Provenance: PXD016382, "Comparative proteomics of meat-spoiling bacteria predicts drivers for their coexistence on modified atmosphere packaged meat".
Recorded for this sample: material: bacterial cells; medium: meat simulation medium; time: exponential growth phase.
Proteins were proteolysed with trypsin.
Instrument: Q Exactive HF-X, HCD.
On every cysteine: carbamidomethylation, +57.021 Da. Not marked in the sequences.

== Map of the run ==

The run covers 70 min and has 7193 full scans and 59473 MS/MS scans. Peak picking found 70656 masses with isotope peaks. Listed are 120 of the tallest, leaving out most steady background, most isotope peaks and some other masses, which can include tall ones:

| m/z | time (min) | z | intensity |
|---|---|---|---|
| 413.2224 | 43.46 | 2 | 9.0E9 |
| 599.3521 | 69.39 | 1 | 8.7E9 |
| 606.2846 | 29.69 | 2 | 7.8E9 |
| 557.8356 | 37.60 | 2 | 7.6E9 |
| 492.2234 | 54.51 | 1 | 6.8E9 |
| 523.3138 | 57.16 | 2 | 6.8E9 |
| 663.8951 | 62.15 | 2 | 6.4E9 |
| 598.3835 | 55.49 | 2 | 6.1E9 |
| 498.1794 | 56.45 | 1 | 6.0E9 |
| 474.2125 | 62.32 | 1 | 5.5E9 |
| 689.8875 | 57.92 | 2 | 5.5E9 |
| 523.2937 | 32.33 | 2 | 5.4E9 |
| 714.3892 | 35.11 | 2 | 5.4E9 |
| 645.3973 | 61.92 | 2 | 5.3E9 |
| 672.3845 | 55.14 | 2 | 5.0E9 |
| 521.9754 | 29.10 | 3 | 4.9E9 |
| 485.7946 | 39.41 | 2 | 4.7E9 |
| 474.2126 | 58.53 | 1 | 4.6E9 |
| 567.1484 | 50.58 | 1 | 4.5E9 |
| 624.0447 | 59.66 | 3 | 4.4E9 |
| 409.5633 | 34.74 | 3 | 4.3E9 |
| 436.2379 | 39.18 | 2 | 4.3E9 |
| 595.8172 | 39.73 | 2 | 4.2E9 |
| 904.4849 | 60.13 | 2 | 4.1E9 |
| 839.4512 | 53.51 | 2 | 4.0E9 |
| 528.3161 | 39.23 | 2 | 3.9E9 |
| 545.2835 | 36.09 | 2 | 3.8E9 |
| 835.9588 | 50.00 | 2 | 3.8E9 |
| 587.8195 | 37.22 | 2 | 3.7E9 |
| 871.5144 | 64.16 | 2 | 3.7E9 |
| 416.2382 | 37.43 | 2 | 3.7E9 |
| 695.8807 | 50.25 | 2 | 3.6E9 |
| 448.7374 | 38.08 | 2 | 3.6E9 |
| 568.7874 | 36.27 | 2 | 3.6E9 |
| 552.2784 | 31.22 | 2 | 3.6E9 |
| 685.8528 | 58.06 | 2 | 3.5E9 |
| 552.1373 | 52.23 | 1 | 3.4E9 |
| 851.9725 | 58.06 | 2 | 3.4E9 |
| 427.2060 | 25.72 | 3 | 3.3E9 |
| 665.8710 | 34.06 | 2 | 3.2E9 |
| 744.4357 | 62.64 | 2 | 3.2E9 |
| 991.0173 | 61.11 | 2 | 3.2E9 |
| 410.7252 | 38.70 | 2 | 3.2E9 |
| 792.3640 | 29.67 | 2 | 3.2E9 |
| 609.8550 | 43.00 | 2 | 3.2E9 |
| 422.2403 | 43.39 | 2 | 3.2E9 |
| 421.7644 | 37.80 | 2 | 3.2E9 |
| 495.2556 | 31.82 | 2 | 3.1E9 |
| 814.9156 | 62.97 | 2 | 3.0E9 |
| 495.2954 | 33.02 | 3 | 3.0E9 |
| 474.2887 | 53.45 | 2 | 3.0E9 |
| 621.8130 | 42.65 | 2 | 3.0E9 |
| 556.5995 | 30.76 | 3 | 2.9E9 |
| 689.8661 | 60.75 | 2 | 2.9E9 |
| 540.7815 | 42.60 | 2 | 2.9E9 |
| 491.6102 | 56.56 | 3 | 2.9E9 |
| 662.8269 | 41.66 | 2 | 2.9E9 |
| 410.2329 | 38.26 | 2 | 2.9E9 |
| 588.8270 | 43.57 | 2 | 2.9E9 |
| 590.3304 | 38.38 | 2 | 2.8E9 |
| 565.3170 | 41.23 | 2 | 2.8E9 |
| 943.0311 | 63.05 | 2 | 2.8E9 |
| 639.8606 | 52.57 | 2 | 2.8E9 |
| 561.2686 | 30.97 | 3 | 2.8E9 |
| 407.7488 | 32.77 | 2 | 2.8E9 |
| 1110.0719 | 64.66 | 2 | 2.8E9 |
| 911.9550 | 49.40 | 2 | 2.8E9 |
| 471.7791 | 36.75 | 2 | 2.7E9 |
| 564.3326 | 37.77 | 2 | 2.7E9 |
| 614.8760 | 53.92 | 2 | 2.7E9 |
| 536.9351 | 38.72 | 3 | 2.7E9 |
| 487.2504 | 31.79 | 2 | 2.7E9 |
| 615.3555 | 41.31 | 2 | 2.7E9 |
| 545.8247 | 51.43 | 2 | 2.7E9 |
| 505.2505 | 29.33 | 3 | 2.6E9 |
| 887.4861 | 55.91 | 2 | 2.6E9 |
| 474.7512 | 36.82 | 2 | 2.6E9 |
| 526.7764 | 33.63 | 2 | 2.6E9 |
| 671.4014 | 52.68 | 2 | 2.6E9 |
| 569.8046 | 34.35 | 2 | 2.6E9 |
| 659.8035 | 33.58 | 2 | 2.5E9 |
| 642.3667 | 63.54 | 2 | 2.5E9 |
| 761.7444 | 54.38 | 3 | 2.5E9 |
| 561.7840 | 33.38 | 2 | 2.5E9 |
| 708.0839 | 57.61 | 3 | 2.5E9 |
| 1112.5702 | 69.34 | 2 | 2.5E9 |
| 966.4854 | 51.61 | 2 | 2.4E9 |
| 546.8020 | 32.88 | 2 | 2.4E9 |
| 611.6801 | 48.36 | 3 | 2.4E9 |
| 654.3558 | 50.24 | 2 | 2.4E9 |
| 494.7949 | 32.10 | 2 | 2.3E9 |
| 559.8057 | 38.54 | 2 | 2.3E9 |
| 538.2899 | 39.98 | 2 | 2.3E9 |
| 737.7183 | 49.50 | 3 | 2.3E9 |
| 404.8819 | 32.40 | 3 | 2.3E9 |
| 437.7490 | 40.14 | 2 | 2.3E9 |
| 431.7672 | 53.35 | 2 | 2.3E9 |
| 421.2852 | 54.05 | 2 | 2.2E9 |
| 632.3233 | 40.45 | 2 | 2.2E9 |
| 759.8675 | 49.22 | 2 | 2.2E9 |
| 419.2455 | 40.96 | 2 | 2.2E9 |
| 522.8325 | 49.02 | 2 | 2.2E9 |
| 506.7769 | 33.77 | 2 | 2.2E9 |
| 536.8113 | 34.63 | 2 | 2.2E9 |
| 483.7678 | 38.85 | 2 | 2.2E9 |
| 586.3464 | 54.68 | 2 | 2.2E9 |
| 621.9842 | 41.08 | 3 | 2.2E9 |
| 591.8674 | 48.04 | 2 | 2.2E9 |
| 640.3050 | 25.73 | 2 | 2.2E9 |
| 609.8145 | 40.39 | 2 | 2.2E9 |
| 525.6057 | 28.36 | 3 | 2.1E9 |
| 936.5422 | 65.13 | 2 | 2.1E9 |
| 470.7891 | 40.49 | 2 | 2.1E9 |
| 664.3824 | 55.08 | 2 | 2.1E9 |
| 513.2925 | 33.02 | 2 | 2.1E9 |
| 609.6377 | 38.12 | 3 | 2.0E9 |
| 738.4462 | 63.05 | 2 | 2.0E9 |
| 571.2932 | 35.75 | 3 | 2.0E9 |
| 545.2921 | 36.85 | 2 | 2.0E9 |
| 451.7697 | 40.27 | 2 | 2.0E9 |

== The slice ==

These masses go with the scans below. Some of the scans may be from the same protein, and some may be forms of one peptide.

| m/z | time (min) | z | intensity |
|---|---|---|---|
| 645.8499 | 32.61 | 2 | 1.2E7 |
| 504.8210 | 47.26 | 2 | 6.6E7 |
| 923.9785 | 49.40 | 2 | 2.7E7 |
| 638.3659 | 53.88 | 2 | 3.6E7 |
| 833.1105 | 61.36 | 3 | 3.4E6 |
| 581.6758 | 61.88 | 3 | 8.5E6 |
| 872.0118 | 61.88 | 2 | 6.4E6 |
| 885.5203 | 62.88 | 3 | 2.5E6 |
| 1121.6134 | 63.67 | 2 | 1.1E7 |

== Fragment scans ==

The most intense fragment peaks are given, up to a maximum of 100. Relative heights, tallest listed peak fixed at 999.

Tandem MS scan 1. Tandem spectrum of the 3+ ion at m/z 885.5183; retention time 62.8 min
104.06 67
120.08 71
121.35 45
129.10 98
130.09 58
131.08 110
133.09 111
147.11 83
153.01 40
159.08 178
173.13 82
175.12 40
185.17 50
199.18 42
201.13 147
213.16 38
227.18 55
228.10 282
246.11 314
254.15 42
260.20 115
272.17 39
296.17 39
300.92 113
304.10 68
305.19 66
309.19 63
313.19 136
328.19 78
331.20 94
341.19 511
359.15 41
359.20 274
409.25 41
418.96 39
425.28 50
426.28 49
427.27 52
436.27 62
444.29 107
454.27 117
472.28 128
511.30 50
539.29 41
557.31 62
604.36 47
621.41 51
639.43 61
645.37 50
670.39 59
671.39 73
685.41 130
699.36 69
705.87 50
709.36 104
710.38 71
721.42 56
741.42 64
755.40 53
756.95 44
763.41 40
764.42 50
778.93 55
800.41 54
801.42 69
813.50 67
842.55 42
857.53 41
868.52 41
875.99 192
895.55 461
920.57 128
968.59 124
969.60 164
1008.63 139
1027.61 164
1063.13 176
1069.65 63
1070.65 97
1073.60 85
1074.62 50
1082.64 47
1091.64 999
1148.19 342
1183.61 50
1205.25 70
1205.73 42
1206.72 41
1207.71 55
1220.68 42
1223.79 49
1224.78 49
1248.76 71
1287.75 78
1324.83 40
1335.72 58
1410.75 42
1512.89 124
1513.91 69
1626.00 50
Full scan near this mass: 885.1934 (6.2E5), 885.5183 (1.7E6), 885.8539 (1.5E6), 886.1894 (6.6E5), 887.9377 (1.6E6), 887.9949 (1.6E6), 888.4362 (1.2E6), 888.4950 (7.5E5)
Assignments: 175.12 y1 +R, 685.41 y6, 895.55 y8 +PL, 1008.63 y9 +L, 1324.83 y12 +TSK, 1512.89 y14 +ST, 756.95 y14²⁺, 1626.00 y15 +I, 813.50 y15²⁺, 920.57 y17²⁺ +TL, 1027.61 y19²⁺ +DV, 1063.13 y20²⁺ +A, 1091.64 y21²⁺ +G, 1148.19 y22²⁺ +L, 159.08 b2 +SA, 246.11 b3 +S, 359.20 b4 +L, 472.28 b5 +L, 1082.64 y21-H2O²⁺, 228.10 b3-H2O, 341.19 b4-H2O, 454.27 b5-H2O, 511.30 b6-H2O, 1074.62 b22-NH3²⁺, 131.08 a2, 331.20 a4, 444.29 a5, 173.13 int SL-CO, 199.18 int LL-CO, 201.13 int SL, 227.18 int LL, 313.19 int VNV
Candidates, best first:
- SASLLGADVTLISTTSKLPLPVNVTR with an M+1 precursor [0.90]
From: Coenzyme A biosynthesis bifunctional protein CoaBC (coaBC, A0A2R8A0N9)

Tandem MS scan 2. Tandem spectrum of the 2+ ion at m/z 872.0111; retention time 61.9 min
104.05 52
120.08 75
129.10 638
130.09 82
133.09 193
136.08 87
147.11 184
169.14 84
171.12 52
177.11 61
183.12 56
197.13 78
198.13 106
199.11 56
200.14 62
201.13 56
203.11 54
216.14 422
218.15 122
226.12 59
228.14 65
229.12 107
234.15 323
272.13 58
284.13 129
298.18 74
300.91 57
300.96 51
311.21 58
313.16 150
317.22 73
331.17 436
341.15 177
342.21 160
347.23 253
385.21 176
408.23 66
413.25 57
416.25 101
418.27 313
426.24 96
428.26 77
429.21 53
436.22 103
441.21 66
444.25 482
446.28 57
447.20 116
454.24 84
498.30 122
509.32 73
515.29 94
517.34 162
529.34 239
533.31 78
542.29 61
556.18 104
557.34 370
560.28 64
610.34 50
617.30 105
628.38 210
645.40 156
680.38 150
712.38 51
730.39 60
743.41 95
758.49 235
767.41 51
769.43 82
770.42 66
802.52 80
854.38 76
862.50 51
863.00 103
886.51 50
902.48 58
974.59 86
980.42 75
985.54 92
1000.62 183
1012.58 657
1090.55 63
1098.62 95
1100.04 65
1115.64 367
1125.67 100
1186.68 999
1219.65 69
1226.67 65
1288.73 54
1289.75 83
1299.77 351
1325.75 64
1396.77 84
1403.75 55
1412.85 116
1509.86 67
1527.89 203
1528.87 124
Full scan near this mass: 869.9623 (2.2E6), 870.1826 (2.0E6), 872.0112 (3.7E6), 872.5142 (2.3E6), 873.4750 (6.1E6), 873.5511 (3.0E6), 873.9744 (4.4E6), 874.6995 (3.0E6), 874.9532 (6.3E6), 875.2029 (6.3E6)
Assignments: 147.11 y1 +K, 234.15 y2 +S, 347.23 y3 +L, 418.27 y4 +A, 517.34 y5 +V, 645.40 y6 +Q, 758.49 y7 +L, 1000.62 y9 +EI, 1115.64 y10 +D, 1186.68 y11 +A, 1299.77 y12 +I, 1412.85 y13 +L, 1527.89 y14 +D, 216.14 b2 +SK, 331.17 b3 +D, 444.25 b4 +L, 557.34 b5 +I, 628.38 b6 +A, 743.41 b7 +D, 985.54 b9 +EI, 1098.62 b10 +L, 1226.67 b11 +Q, 1325.75 b12 +V, 1509.86 b14 +AL, 129.10 y1-H2O, 130.09 y1-NH3, 198.13 b2-H2O, 199.11 b2-NH3, 313.16 b3-H2O, 426.24 b4-H2O, 416.25 a4, 529.34 a5, 863.00 p-H2O²⁺, 171.12 int VA, 183.12 int LS-H2O, 200.14 int QV-CO, 201.13 int LS, 228.14 int QV, 229.12 int DL, 342.21 int DLI, 413.25 int DLIA, 429.21 int IADE
Candidates, best first:
- SKDLIADEILQVALSK [0.99]
From: Coenzyme A biosynthesis bifunctional protein CoaBC (coaBC, A0A2R8A0N9)

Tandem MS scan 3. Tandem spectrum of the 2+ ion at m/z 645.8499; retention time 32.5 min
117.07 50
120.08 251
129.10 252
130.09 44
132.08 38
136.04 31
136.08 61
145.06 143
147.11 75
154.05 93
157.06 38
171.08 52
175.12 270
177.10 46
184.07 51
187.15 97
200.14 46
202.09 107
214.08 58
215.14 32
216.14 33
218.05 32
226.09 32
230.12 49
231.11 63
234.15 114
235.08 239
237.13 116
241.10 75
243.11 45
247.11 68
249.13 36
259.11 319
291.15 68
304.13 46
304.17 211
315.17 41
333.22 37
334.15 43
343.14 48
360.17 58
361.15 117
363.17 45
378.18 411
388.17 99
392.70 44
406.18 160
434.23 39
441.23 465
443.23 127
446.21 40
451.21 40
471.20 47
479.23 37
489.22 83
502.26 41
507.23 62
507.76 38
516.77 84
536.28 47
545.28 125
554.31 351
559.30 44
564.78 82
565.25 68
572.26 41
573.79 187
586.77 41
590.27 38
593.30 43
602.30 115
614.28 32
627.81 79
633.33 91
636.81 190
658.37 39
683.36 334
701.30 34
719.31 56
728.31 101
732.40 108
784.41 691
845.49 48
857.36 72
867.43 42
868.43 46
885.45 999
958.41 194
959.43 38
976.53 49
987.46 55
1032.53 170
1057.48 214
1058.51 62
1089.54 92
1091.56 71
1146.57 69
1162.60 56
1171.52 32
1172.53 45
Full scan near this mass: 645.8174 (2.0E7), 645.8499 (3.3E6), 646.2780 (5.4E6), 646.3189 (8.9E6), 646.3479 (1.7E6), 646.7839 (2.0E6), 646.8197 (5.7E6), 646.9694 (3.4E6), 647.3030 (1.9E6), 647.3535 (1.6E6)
Assignments: 147.11 y1 +K, 234.15 y2 +S, 333.22 y3 +V, 633.33 y6 +AND, 732.40 y7 +V, 845.49 y8 +I, 976.53 y9 +M, 1091.56 y10 +D, 1162.60 y11 +A, 200.14 b2 +KA, 315.17 b3 +D, 446.21 b4 +M, 559.30 b5 +I, 658.37 b6 +V, 129.10 y1-H2O, 130.09 y1-NH3, 216.14 y2-H2O
Candidates, best first:
- KADMIVANDVSK [0.90]
From: Coenzyme A biosynthesis bifunctional protein CoaBC (coaBC, A0A2R8A0N9)
Further peaks fit a co-eluting peptide: SGGGFTTEIHER [z=2] - 145.06 b2, 175.12 y1, 202.09 b3, 259.11 b4, 304.17 y2, 406.18 b5, 441.23 y3, 507.23 b6, 554.31 y4, 683.36 y5, 784.41 y6, 885.45 y7, 987.46 b10, 1032.53 y8, 1089.54 y9, 1146.57 y10

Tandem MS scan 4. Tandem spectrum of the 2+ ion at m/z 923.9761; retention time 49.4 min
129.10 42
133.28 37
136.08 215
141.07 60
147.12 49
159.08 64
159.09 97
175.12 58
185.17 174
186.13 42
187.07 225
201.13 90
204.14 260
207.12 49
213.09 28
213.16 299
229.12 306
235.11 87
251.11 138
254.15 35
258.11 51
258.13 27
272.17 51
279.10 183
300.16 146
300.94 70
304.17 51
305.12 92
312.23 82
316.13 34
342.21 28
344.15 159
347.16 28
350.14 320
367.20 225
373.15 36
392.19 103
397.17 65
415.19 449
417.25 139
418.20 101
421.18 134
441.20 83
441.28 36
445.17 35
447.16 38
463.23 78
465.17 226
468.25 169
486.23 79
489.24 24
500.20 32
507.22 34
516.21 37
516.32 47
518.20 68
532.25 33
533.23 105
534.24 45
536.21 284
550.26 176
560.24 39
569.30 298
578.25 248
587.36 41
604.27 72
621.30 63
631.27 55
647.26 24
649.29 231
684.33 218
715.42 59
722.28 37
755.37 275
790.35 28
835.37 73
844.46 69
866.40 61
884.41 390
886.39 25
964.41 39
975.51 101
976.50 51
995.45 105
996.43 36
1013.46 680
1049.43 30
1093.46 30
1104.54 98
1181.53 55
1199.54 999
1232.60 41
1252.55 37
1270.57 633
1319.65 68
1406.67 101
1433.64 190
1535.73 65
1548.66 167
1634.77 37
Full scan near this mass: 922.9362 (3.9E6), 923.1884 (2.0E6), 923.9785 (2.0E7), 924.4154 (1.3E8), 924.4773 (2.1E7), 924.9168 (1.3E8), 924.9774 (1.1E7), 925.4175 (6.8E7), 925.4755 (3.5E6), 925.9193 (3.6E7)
Assignments: 175.12 y1 +R, 304.17 y2 +E, 417.25 y3 +L, 516.32 y4 +V, 587.36 y5 +A, 715.42 y6 +Q, 844.46 y7 +E, 975.51 y8 +M, 1104.54 y9 +E, 1232.60 y10 +Q, 1319.65 y11 +S, 1406.67 y12 +S, 1535.73 y13 +E, 213.16 b2 +VI, 312.23 b3 +V, 441.28 b4 +E, 185.17 a2
Candidates, best first:
- VIVESSQEMEQAVLER [0.90]
From: Coenzyme A biosynthesis bifunctional protein CoaBC (coaBC, A0A2R8A0N9)
Further peaks fit a co-eluting peptide: ADIDYAWEEADTTYGK [z=2] - 147.12 y1, 187.07 b2, 204.14 y2, 300.16 b3, 367.20 y3, 415.19 b4, 468.25 y4, 569.30 y5, 578.25 b5, 649.29 b6, 684.33 y6, 755.37 y7, 835.37 b7, 884.41 y8, 1013.46 y9, 1093.46 b9, 1199.54 y10, 1270.57 y11, 1433.64 y12, 1548.66 y13

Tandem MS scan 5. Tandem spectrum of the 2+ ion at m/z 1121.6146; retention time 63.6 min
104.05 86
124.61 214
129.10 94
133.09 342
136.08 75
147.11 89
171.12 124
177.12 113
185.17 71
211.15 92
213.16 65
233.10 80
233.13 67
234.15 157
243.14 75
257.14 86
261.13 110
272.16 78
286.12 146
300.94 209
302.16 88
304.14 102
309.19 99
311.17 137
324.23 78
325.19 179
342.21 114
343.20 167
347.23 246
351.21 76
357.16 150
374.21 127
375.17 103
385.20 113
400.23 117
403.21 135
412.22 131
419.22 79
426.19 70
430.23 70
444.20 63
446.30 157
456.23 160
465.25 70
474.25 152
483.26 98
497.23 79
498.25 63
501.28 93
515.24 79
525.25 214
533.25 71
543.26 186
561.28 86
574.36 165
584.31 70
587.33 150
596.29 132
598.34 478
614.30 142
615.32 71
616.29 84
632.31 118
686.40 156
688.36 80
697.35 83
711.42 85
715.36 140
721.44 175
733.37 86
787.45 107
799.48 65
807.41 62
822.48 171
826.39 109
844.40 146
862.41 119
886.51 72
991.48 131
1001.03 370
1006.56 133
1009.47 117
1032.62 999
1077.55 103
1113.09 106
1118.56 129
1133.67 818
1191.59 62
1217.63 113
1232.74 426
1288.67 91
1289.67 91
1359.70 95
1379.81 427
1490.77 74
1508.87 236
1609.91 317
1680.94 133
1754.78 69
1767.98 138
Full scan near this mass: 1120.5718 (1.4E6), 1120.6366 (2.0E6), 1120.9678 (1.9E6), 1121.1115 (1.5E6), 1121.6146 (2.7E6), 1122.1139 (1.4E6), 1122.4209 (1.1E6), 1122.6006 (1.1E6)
Assignments: 147.11 y1 +K, 234.15 y2 +S, 347.23 y3 +L, 446.30 y4 +V, 574.36 y5 +Q, 721.44 y6 +F, 822.48 y7 +T, 1032.62 y9 +PL, 1133.67 y10 +T, 1232.74 y11 +V, 1379.81 y12 +F, 1508.87 y13 +E, 1609.91 y14 +T, 1680.94 y15 +A, 1767.98 y16 +S, 171.12 b2 +VA, 302.16 b3 +M, 403.21 b4 +T, 474.25 b5 +A, 561.28 b6 +S, 632.31 b7 +A, 733.37 b8 +T, 862.41 b9 +E, 1009.47 b10 +F, 129.10 y1-H2O, 385.20 b4-H2O, 456.23 b5-H2O, 543.26 b6-H2O, 614.30 b7-H2O, 715.36 b8-H2O, 844.40 b9-H2O, 991.48 b10-H2O, 1191.59 b12-H2O, 185.17 int VL-CO, 211.15 int PL, 213.16 int VL, 233.10 int MT, 286.12 int AMT-H2O, 304.14 int AMT, 375.17 int AMTA, 587.33 int PLTFQ, 104.05 immonium M
Candidates, best first:
- VAMTASATEFVTPLTFQVLSK with an M+1 precursor [0.99]
From: Coenzyme A biosynthesis bifunctional protein CoaBC (coaBC, A0A2R8A0N9)

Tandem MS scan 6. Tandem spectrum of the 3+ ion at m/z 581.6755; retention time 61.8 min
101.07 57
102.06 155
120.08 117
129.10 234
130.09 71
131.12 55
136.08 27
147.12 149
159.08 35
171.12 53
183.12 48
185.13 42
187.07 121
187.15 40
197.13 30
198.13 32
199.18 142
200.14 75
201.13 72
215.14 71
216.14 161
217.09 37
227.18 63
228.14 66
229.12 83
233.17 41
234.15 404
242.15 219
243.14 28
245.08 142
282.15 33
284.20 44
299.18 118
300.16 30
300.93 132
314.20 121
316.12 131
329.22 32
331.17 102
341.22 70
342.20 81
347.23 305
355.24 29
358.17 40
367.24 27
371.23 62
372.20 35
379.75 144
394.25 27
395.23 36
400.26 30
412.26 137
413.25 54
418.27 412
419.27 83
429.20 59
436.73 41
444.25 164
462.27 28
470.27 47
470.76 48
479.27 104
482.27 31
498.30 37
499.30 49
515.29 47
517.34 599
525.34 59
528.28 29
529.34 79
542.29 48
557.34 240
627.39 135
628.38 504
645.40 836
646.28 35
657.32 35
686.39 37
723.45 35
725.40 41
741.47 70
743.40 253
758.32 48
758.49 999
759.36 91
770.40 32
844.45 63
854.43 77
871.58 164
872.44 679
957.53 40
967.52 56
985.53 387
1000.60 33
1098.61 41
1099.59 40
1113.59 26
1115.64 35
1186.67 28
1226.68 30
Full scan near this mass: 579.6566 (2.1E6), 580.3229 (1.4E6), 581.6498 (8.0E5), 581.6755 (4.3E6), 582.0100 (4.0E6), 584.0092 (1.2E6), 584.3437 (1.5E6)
The same neutral mass as scan 2, in a different charge state and at about the same time. Recurring here: that scan's y2, y3, y4, y5, y6, y7, y10 and y11.
Assignments: 147.12 y1 +K, 234.15 y2 +S, 347.23 y3 +L, 418.27 y4 +A, 517.34 y5 +V, 645.40 y6 +Q, 758.49 y7 +L, 379.75 y7²⁺, 871.58 y8 +I, 1115.64 y10 +DE, 1186.67 y11 +A, 216.14 b2 +SK, 331.17 b3 +D, 444.25 b4 +L, 557.34 b5 +I, 628.38 b6 +A, 743.40 b7 +D, 372.20 b7²⁺, 872.44 b8 +E, 436.73 b8²⁺, 985.53 b9 +I, 1098.61 b10 +L, 1226.68 b11 +Q, 129.10 y1-H2O, 130.09 y1-NH3, 329.22 y3-H2O, 400.26 y4-H2O, 201.13 y4-NH3²⁺, 627.39 y6-H2O, 314.20 y6-H2O²⁺, 741.47 y7-NH3, 371.23 y7-NH3²⁺, 198.13 b2-H2O, 725.40 b7-H2O, 854.43 b8-H2O, 967.52 b9-H2O, 529.34 a5, 844.45 a8, 957.53 a9, 159.08 int AD-CO, 171.12 int VA, 185.13 int IA, 187.07 int AD, 199.18 int LI-CO, 200.14 int QV-CO, 215.14 int EI-CO, 217.09 int DE-CO, 227.18 int LI, 228.14 int QV, 229.12 int DL, 242.15 int LQ, 243.14 int EI, 245.08 int DE, 284.20 int VAL, 299.18 int QVA, 300.16 int IAD, 316.12 int ADE, 341.22 int LQV, 342.20 int DLI, 355.24 int ILQ, 358.17 int DEI, 412.26 int LQVA, 429.20 int IADE, 101.07 immonium Q, 102.06 immonium E
Candidates, best first:
- SKDLIADEILQVALSK [0.99]
From: Coenzyme A biosynthesis bifunctional protein CoaBC (coaBC, A0A2R8A0N9)

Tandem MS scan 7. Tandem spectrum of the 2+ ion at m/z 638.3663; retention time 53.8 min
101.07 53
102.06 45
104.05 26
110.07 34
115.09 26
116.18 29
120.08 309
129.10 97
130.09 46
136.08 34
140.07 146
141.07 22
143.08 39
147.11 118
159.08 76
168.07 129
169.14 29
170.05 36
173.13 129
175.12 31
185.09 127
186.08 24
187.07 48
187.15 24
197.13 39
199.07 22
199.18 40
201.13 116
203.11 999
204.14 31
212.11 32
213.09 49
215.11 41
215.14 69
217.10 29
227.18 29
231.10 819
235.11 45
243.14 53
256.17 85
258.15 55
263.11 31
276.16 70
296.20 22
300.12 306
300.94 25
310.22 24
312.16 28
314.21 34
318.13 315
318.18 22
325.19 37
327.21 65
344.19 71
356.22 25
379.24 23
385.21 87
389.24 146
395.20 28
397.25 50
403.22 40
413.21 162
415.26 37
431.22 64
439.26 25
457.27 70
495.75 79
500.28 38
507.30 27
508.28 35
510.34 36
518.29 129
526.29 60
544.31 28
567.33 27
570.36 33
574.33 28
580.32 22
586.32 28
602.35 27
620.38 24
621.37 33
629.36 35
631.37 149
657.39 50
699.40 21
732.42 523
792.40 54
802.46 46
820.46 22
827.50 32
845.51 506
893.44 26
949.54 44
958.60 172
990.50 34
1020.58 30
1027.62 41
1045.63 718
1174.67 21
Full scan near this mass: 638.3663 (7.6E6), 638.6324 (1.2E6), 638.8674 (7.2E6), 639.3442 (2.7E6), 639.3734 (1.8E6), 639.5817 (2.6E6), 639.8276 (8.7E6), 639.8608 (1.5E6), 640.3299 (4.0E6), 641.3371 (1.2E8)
Assignments: 147.11 y1 +K, 276.16 y2 +E, 389.24 y3 +L, 518.29 y4 +E, 631.37 y5 +L, 732.42 y6 +T, 845.51 y7 +L, 958.60 y8 +L, 1045.63 y9 +S, 1174.67 y10 +E, 231.10 b2 +TE, 318.13 b3 +S, 431.22 b4 +L, 544.31 b5 +L, 129.10 y1-H2O, 130.09 y1-NH3, 258.15 y2-H2O, 500.28 y4-H2O, 827.50 y7-H2O, 1027.62 y9-H2O, 213.09 b2-H2O, 300.12 b3-H2O, 413.21 b4-H2O, 526.29 b5-H2O, 203.11 a2, 403.22 a4, 629.36 p-H2O²⁺, 173.13 int SL-CO, 187.15 int LT-CO, 197.13 int LT-H2O, 199.18 int LL-CO, 201.13 int SL, 215.14 int LT, 227.18 int LL, 243.14 int LE, 296.20 int SLL-H2O, 314.21 int SLL, 344.19 int TLE, 356.22 int LEL, 415.26 int SLLT, 457.27 int LTLE, 102.06 immonium E
Candidates, best first:
- TESLLTLELEK [0.99]
From: Coenzyme A biosynthesis bifunctional protein CoaBC (coaBC, A0A2R8A0N9)

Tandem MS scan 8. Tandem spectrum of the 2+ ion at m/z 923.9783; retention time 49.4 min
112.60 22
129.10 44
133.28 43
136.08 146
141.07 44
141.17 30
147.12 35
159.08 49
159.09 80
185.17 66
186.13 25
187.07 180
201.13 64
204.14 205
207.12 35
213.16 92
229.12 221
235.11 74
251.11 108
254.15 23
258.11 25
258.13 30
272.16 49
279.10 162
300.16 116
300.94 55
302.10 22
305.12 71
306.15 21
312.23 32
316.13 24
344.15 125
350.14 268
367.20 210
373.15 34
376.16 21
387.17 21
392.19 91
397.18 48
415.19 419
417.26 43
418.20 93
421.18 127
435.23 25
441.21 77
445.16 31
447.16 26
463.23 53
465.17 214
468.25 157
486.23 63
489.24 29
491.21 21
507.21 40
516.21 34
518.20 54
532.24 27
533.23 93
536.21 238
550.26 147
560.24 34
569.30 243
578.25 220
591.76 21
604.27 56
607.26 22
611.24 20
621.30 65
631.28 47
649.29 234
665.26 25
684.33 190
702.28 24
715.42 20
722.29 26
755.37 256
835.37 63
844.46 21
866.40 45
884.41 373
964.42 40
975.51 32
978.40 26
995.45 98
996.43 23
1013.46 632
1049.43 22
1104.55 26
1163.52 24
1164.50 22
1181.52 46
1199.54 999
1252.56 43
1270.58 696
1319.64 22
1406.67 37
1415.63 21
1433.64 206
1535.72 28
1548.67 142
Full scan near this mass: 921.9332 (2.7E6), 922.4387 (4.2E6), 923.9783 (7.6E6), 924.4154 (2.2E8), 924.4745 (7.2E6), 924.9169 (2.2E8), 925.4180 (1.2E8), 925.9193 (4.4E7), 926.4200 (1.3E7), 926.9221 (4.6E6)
Same precursor as scan 4 and at about the same time. The peaks in common include scan 4's y3, y6, y7, y8, y9, y11, y12 and y13.
Assignments: 417.26 y3 +LER, 715.42 y6 +QAV, 844.46 y7 +E, 975.51 y8 +M, 1104.55 y9 +E, 1319.64 y11 +SQ, 1406.67 y12 +S, 1535.72 y13 +E, 213.16 b2 +VI, 312.23 b3 +V, 185.17 a2
Candidates, best first:
- VIVESSQEMEQAVLER [0.90]
From: Coenzyme A biosynthesis bifunctional protein CoaBC (coaBC, A0A2R8A0N9)
Further peaks fit a co-eluting peptide: ADIDYAWEEADTTYGK [z=2] - 147.12 y1, 187.07 b2, 204.14 y2, 300.16 b3, 367.20 y3, 415.19 b4, 468.25 y4, 569.30 y5, 578.25 b5, 649.29 b6, 684.33 y6, 755.37 y7, 835.37 b7, 884.41 y8, 964.42 b8, 1013.46 y9, 1164.50 b10, 1199.54 y10, 1270.58 y11, 1433.64 y12, 1548.67 y13

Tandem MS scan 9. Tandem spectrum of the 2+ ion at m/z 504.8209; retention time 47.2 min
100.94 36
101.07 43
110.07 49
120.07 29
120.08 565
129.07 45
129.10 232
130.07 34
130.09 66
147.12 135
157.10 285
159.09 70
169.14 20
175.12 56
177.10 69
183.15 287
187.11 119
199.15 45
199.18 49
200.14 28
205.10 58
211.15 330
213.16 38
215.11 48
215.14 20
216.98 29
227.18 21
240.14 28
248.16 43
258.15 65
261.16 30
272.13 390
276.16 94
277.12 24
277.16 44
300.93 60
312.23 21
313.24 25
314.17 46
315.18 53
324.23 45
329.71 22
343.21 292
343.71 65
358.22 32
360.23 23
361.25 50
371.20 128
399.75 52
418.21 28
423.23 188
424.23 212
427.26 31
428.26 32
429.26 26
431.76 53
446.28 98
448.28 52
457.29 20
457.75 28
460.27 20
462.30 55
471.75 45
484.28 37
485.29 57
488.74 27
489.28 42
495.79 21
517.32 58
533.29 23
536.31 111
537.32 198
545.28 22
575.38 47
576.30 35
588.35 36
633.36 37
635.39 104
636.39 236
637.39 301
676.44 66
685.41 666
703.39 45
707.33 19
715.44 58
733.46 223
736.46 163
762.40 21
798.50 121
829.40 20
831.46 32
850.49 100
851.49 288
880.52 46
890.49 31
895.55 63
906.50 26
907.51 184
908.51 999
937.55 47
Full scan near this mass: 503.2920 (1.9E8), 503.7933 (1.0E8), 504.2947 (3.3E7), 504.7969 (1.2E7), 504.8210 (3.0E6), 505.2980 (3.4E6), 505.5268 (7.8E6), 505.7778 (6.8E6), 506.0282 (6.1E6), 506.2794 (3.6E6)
Assignments: 175.12 y1 +R, 276.16 y2 +T, 489.28 y4 +NV, 588.35 y5 +V, 685.41 y6 +P, 343.21 y6²⁺, 798.50 y7 +L, 399.75 y7²⁺, 895.55 y8 +P, 448.28 y8²⁺, 211.15 b2 +LP, 324.23 b3 +L, 733.46 b7, 715.44 b7-H2O, 183.15 a2
Candidates, best first:
- LPLPVNVTR [0.99]
From: Coenzyme A biosynthesis bifunctional protein CoaBC (coaBC, A0A2R8A0N9)
Further peaks fit a co-eluting peptide: VGDVVLFEK [z=2] - 147.12 y1, 157.10 b2, 272.13 b3, 371.20 b4, 423.23 y3, 536.31 y4, 635.39 y5, 906.50 y8

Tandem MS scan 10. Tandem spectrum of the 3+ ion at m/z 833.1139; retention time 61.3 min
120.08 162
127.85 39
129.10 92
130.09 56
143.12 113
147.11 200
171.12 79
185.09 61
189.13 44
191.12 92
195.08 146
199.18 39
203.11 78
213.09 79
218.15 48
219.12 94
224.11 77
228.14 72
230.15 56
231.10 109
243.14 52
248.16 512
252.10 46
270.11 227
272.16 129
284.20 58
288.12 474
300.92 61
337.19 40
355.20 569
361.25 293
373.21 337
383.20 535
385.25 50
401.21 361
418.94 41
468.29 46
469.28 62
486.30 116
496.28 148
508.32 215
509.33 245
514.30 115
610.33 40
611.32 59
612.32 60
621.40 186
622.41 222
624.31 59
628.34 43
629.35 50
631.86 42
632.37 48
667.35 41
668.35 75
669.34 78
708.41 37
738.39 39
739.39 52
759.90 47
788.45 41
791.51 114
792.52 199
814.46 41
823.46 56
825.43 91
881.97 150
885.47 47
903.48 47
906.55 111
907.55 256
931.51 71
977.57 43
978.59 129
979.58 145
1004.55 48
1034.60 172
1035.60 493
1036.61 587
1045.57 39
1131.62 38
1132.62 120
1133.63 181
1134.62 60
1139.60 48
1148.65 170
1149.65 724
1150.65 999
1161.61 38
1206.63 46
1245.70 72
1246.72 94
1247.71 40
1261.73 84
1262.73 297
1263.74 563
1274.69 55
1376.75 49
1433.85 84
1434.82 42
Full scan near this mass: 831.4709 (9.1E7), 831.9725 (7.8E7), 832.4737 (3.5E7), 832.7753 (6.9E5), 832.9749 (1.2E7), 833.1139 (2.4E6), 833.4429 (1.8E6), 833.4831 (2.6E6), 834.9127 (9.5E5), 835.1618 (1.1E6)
Assignments: 147.11 y1 +K, 218.15 y2 +A, 1206.63 y10, 1376.75 y12 +AV, 759.90 y14²⁺ +AA, 825.43 y15²⁺ +M, 881.97 y16²⁺ +I, 931.51 y17²⁺ +V, 1045.57 y19²⁺ +DI, 1139.60 y21²⁺ +TS, 219.12 b2 +FA, 129.10 y1-H2O, 130.09 y1-NH3, 191.12 a2, 120.08 immonium F
Candidates, best first:
- FATSDIVIMAAAVSDYRPIQEAK with an M+1 precursor [0.85]
From: Coenzyme A biosynthesis bifunctional protein CoaBC (coaBC, A0A2R8A0N9)

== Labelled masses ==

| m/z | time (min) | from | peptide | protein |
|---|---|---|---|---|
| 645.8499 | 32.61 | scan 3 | KADMIVANDVSK | coaBC |
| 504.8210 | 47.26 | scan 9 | LPLPVNVTR | coaBC |
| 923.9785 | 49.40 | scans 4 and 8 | VIVESSQEMEQAVLER | coaBC |
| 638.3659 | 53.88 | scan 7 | TESLLTLELEK | coaBC |
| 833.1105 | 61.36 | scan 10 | FATSDIVIMAAAVSDYRPIQEAK with an M+1 precursor | coaBC |
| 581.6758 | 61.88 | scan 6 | SKDLIADEILQVALSK | coaBC |
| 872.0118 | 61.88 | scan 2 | SKDLIADEILQVALSK | coaBC |
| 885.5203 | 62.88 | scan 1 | SASLLGADVTLISTTSKLPLPVNVTR with an M+1 precursor | coaBC |
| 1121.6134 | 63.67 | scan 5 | VAMTASATEFVTPLTFQVLSK with an M+1 precursor | coaBC |

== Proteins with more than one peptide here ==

- Scans 1, 2, 3, 4, 5, 6, 7, 8, 9 and 10: 8 peptides of Coenzyme A biosynthesis bifunctional protein CoaBC (coaBC, A0A2R8A0N9). These scans cover residues 36-56, 225-289, 295-305, 344-355 and 383-398 of its 401 residues.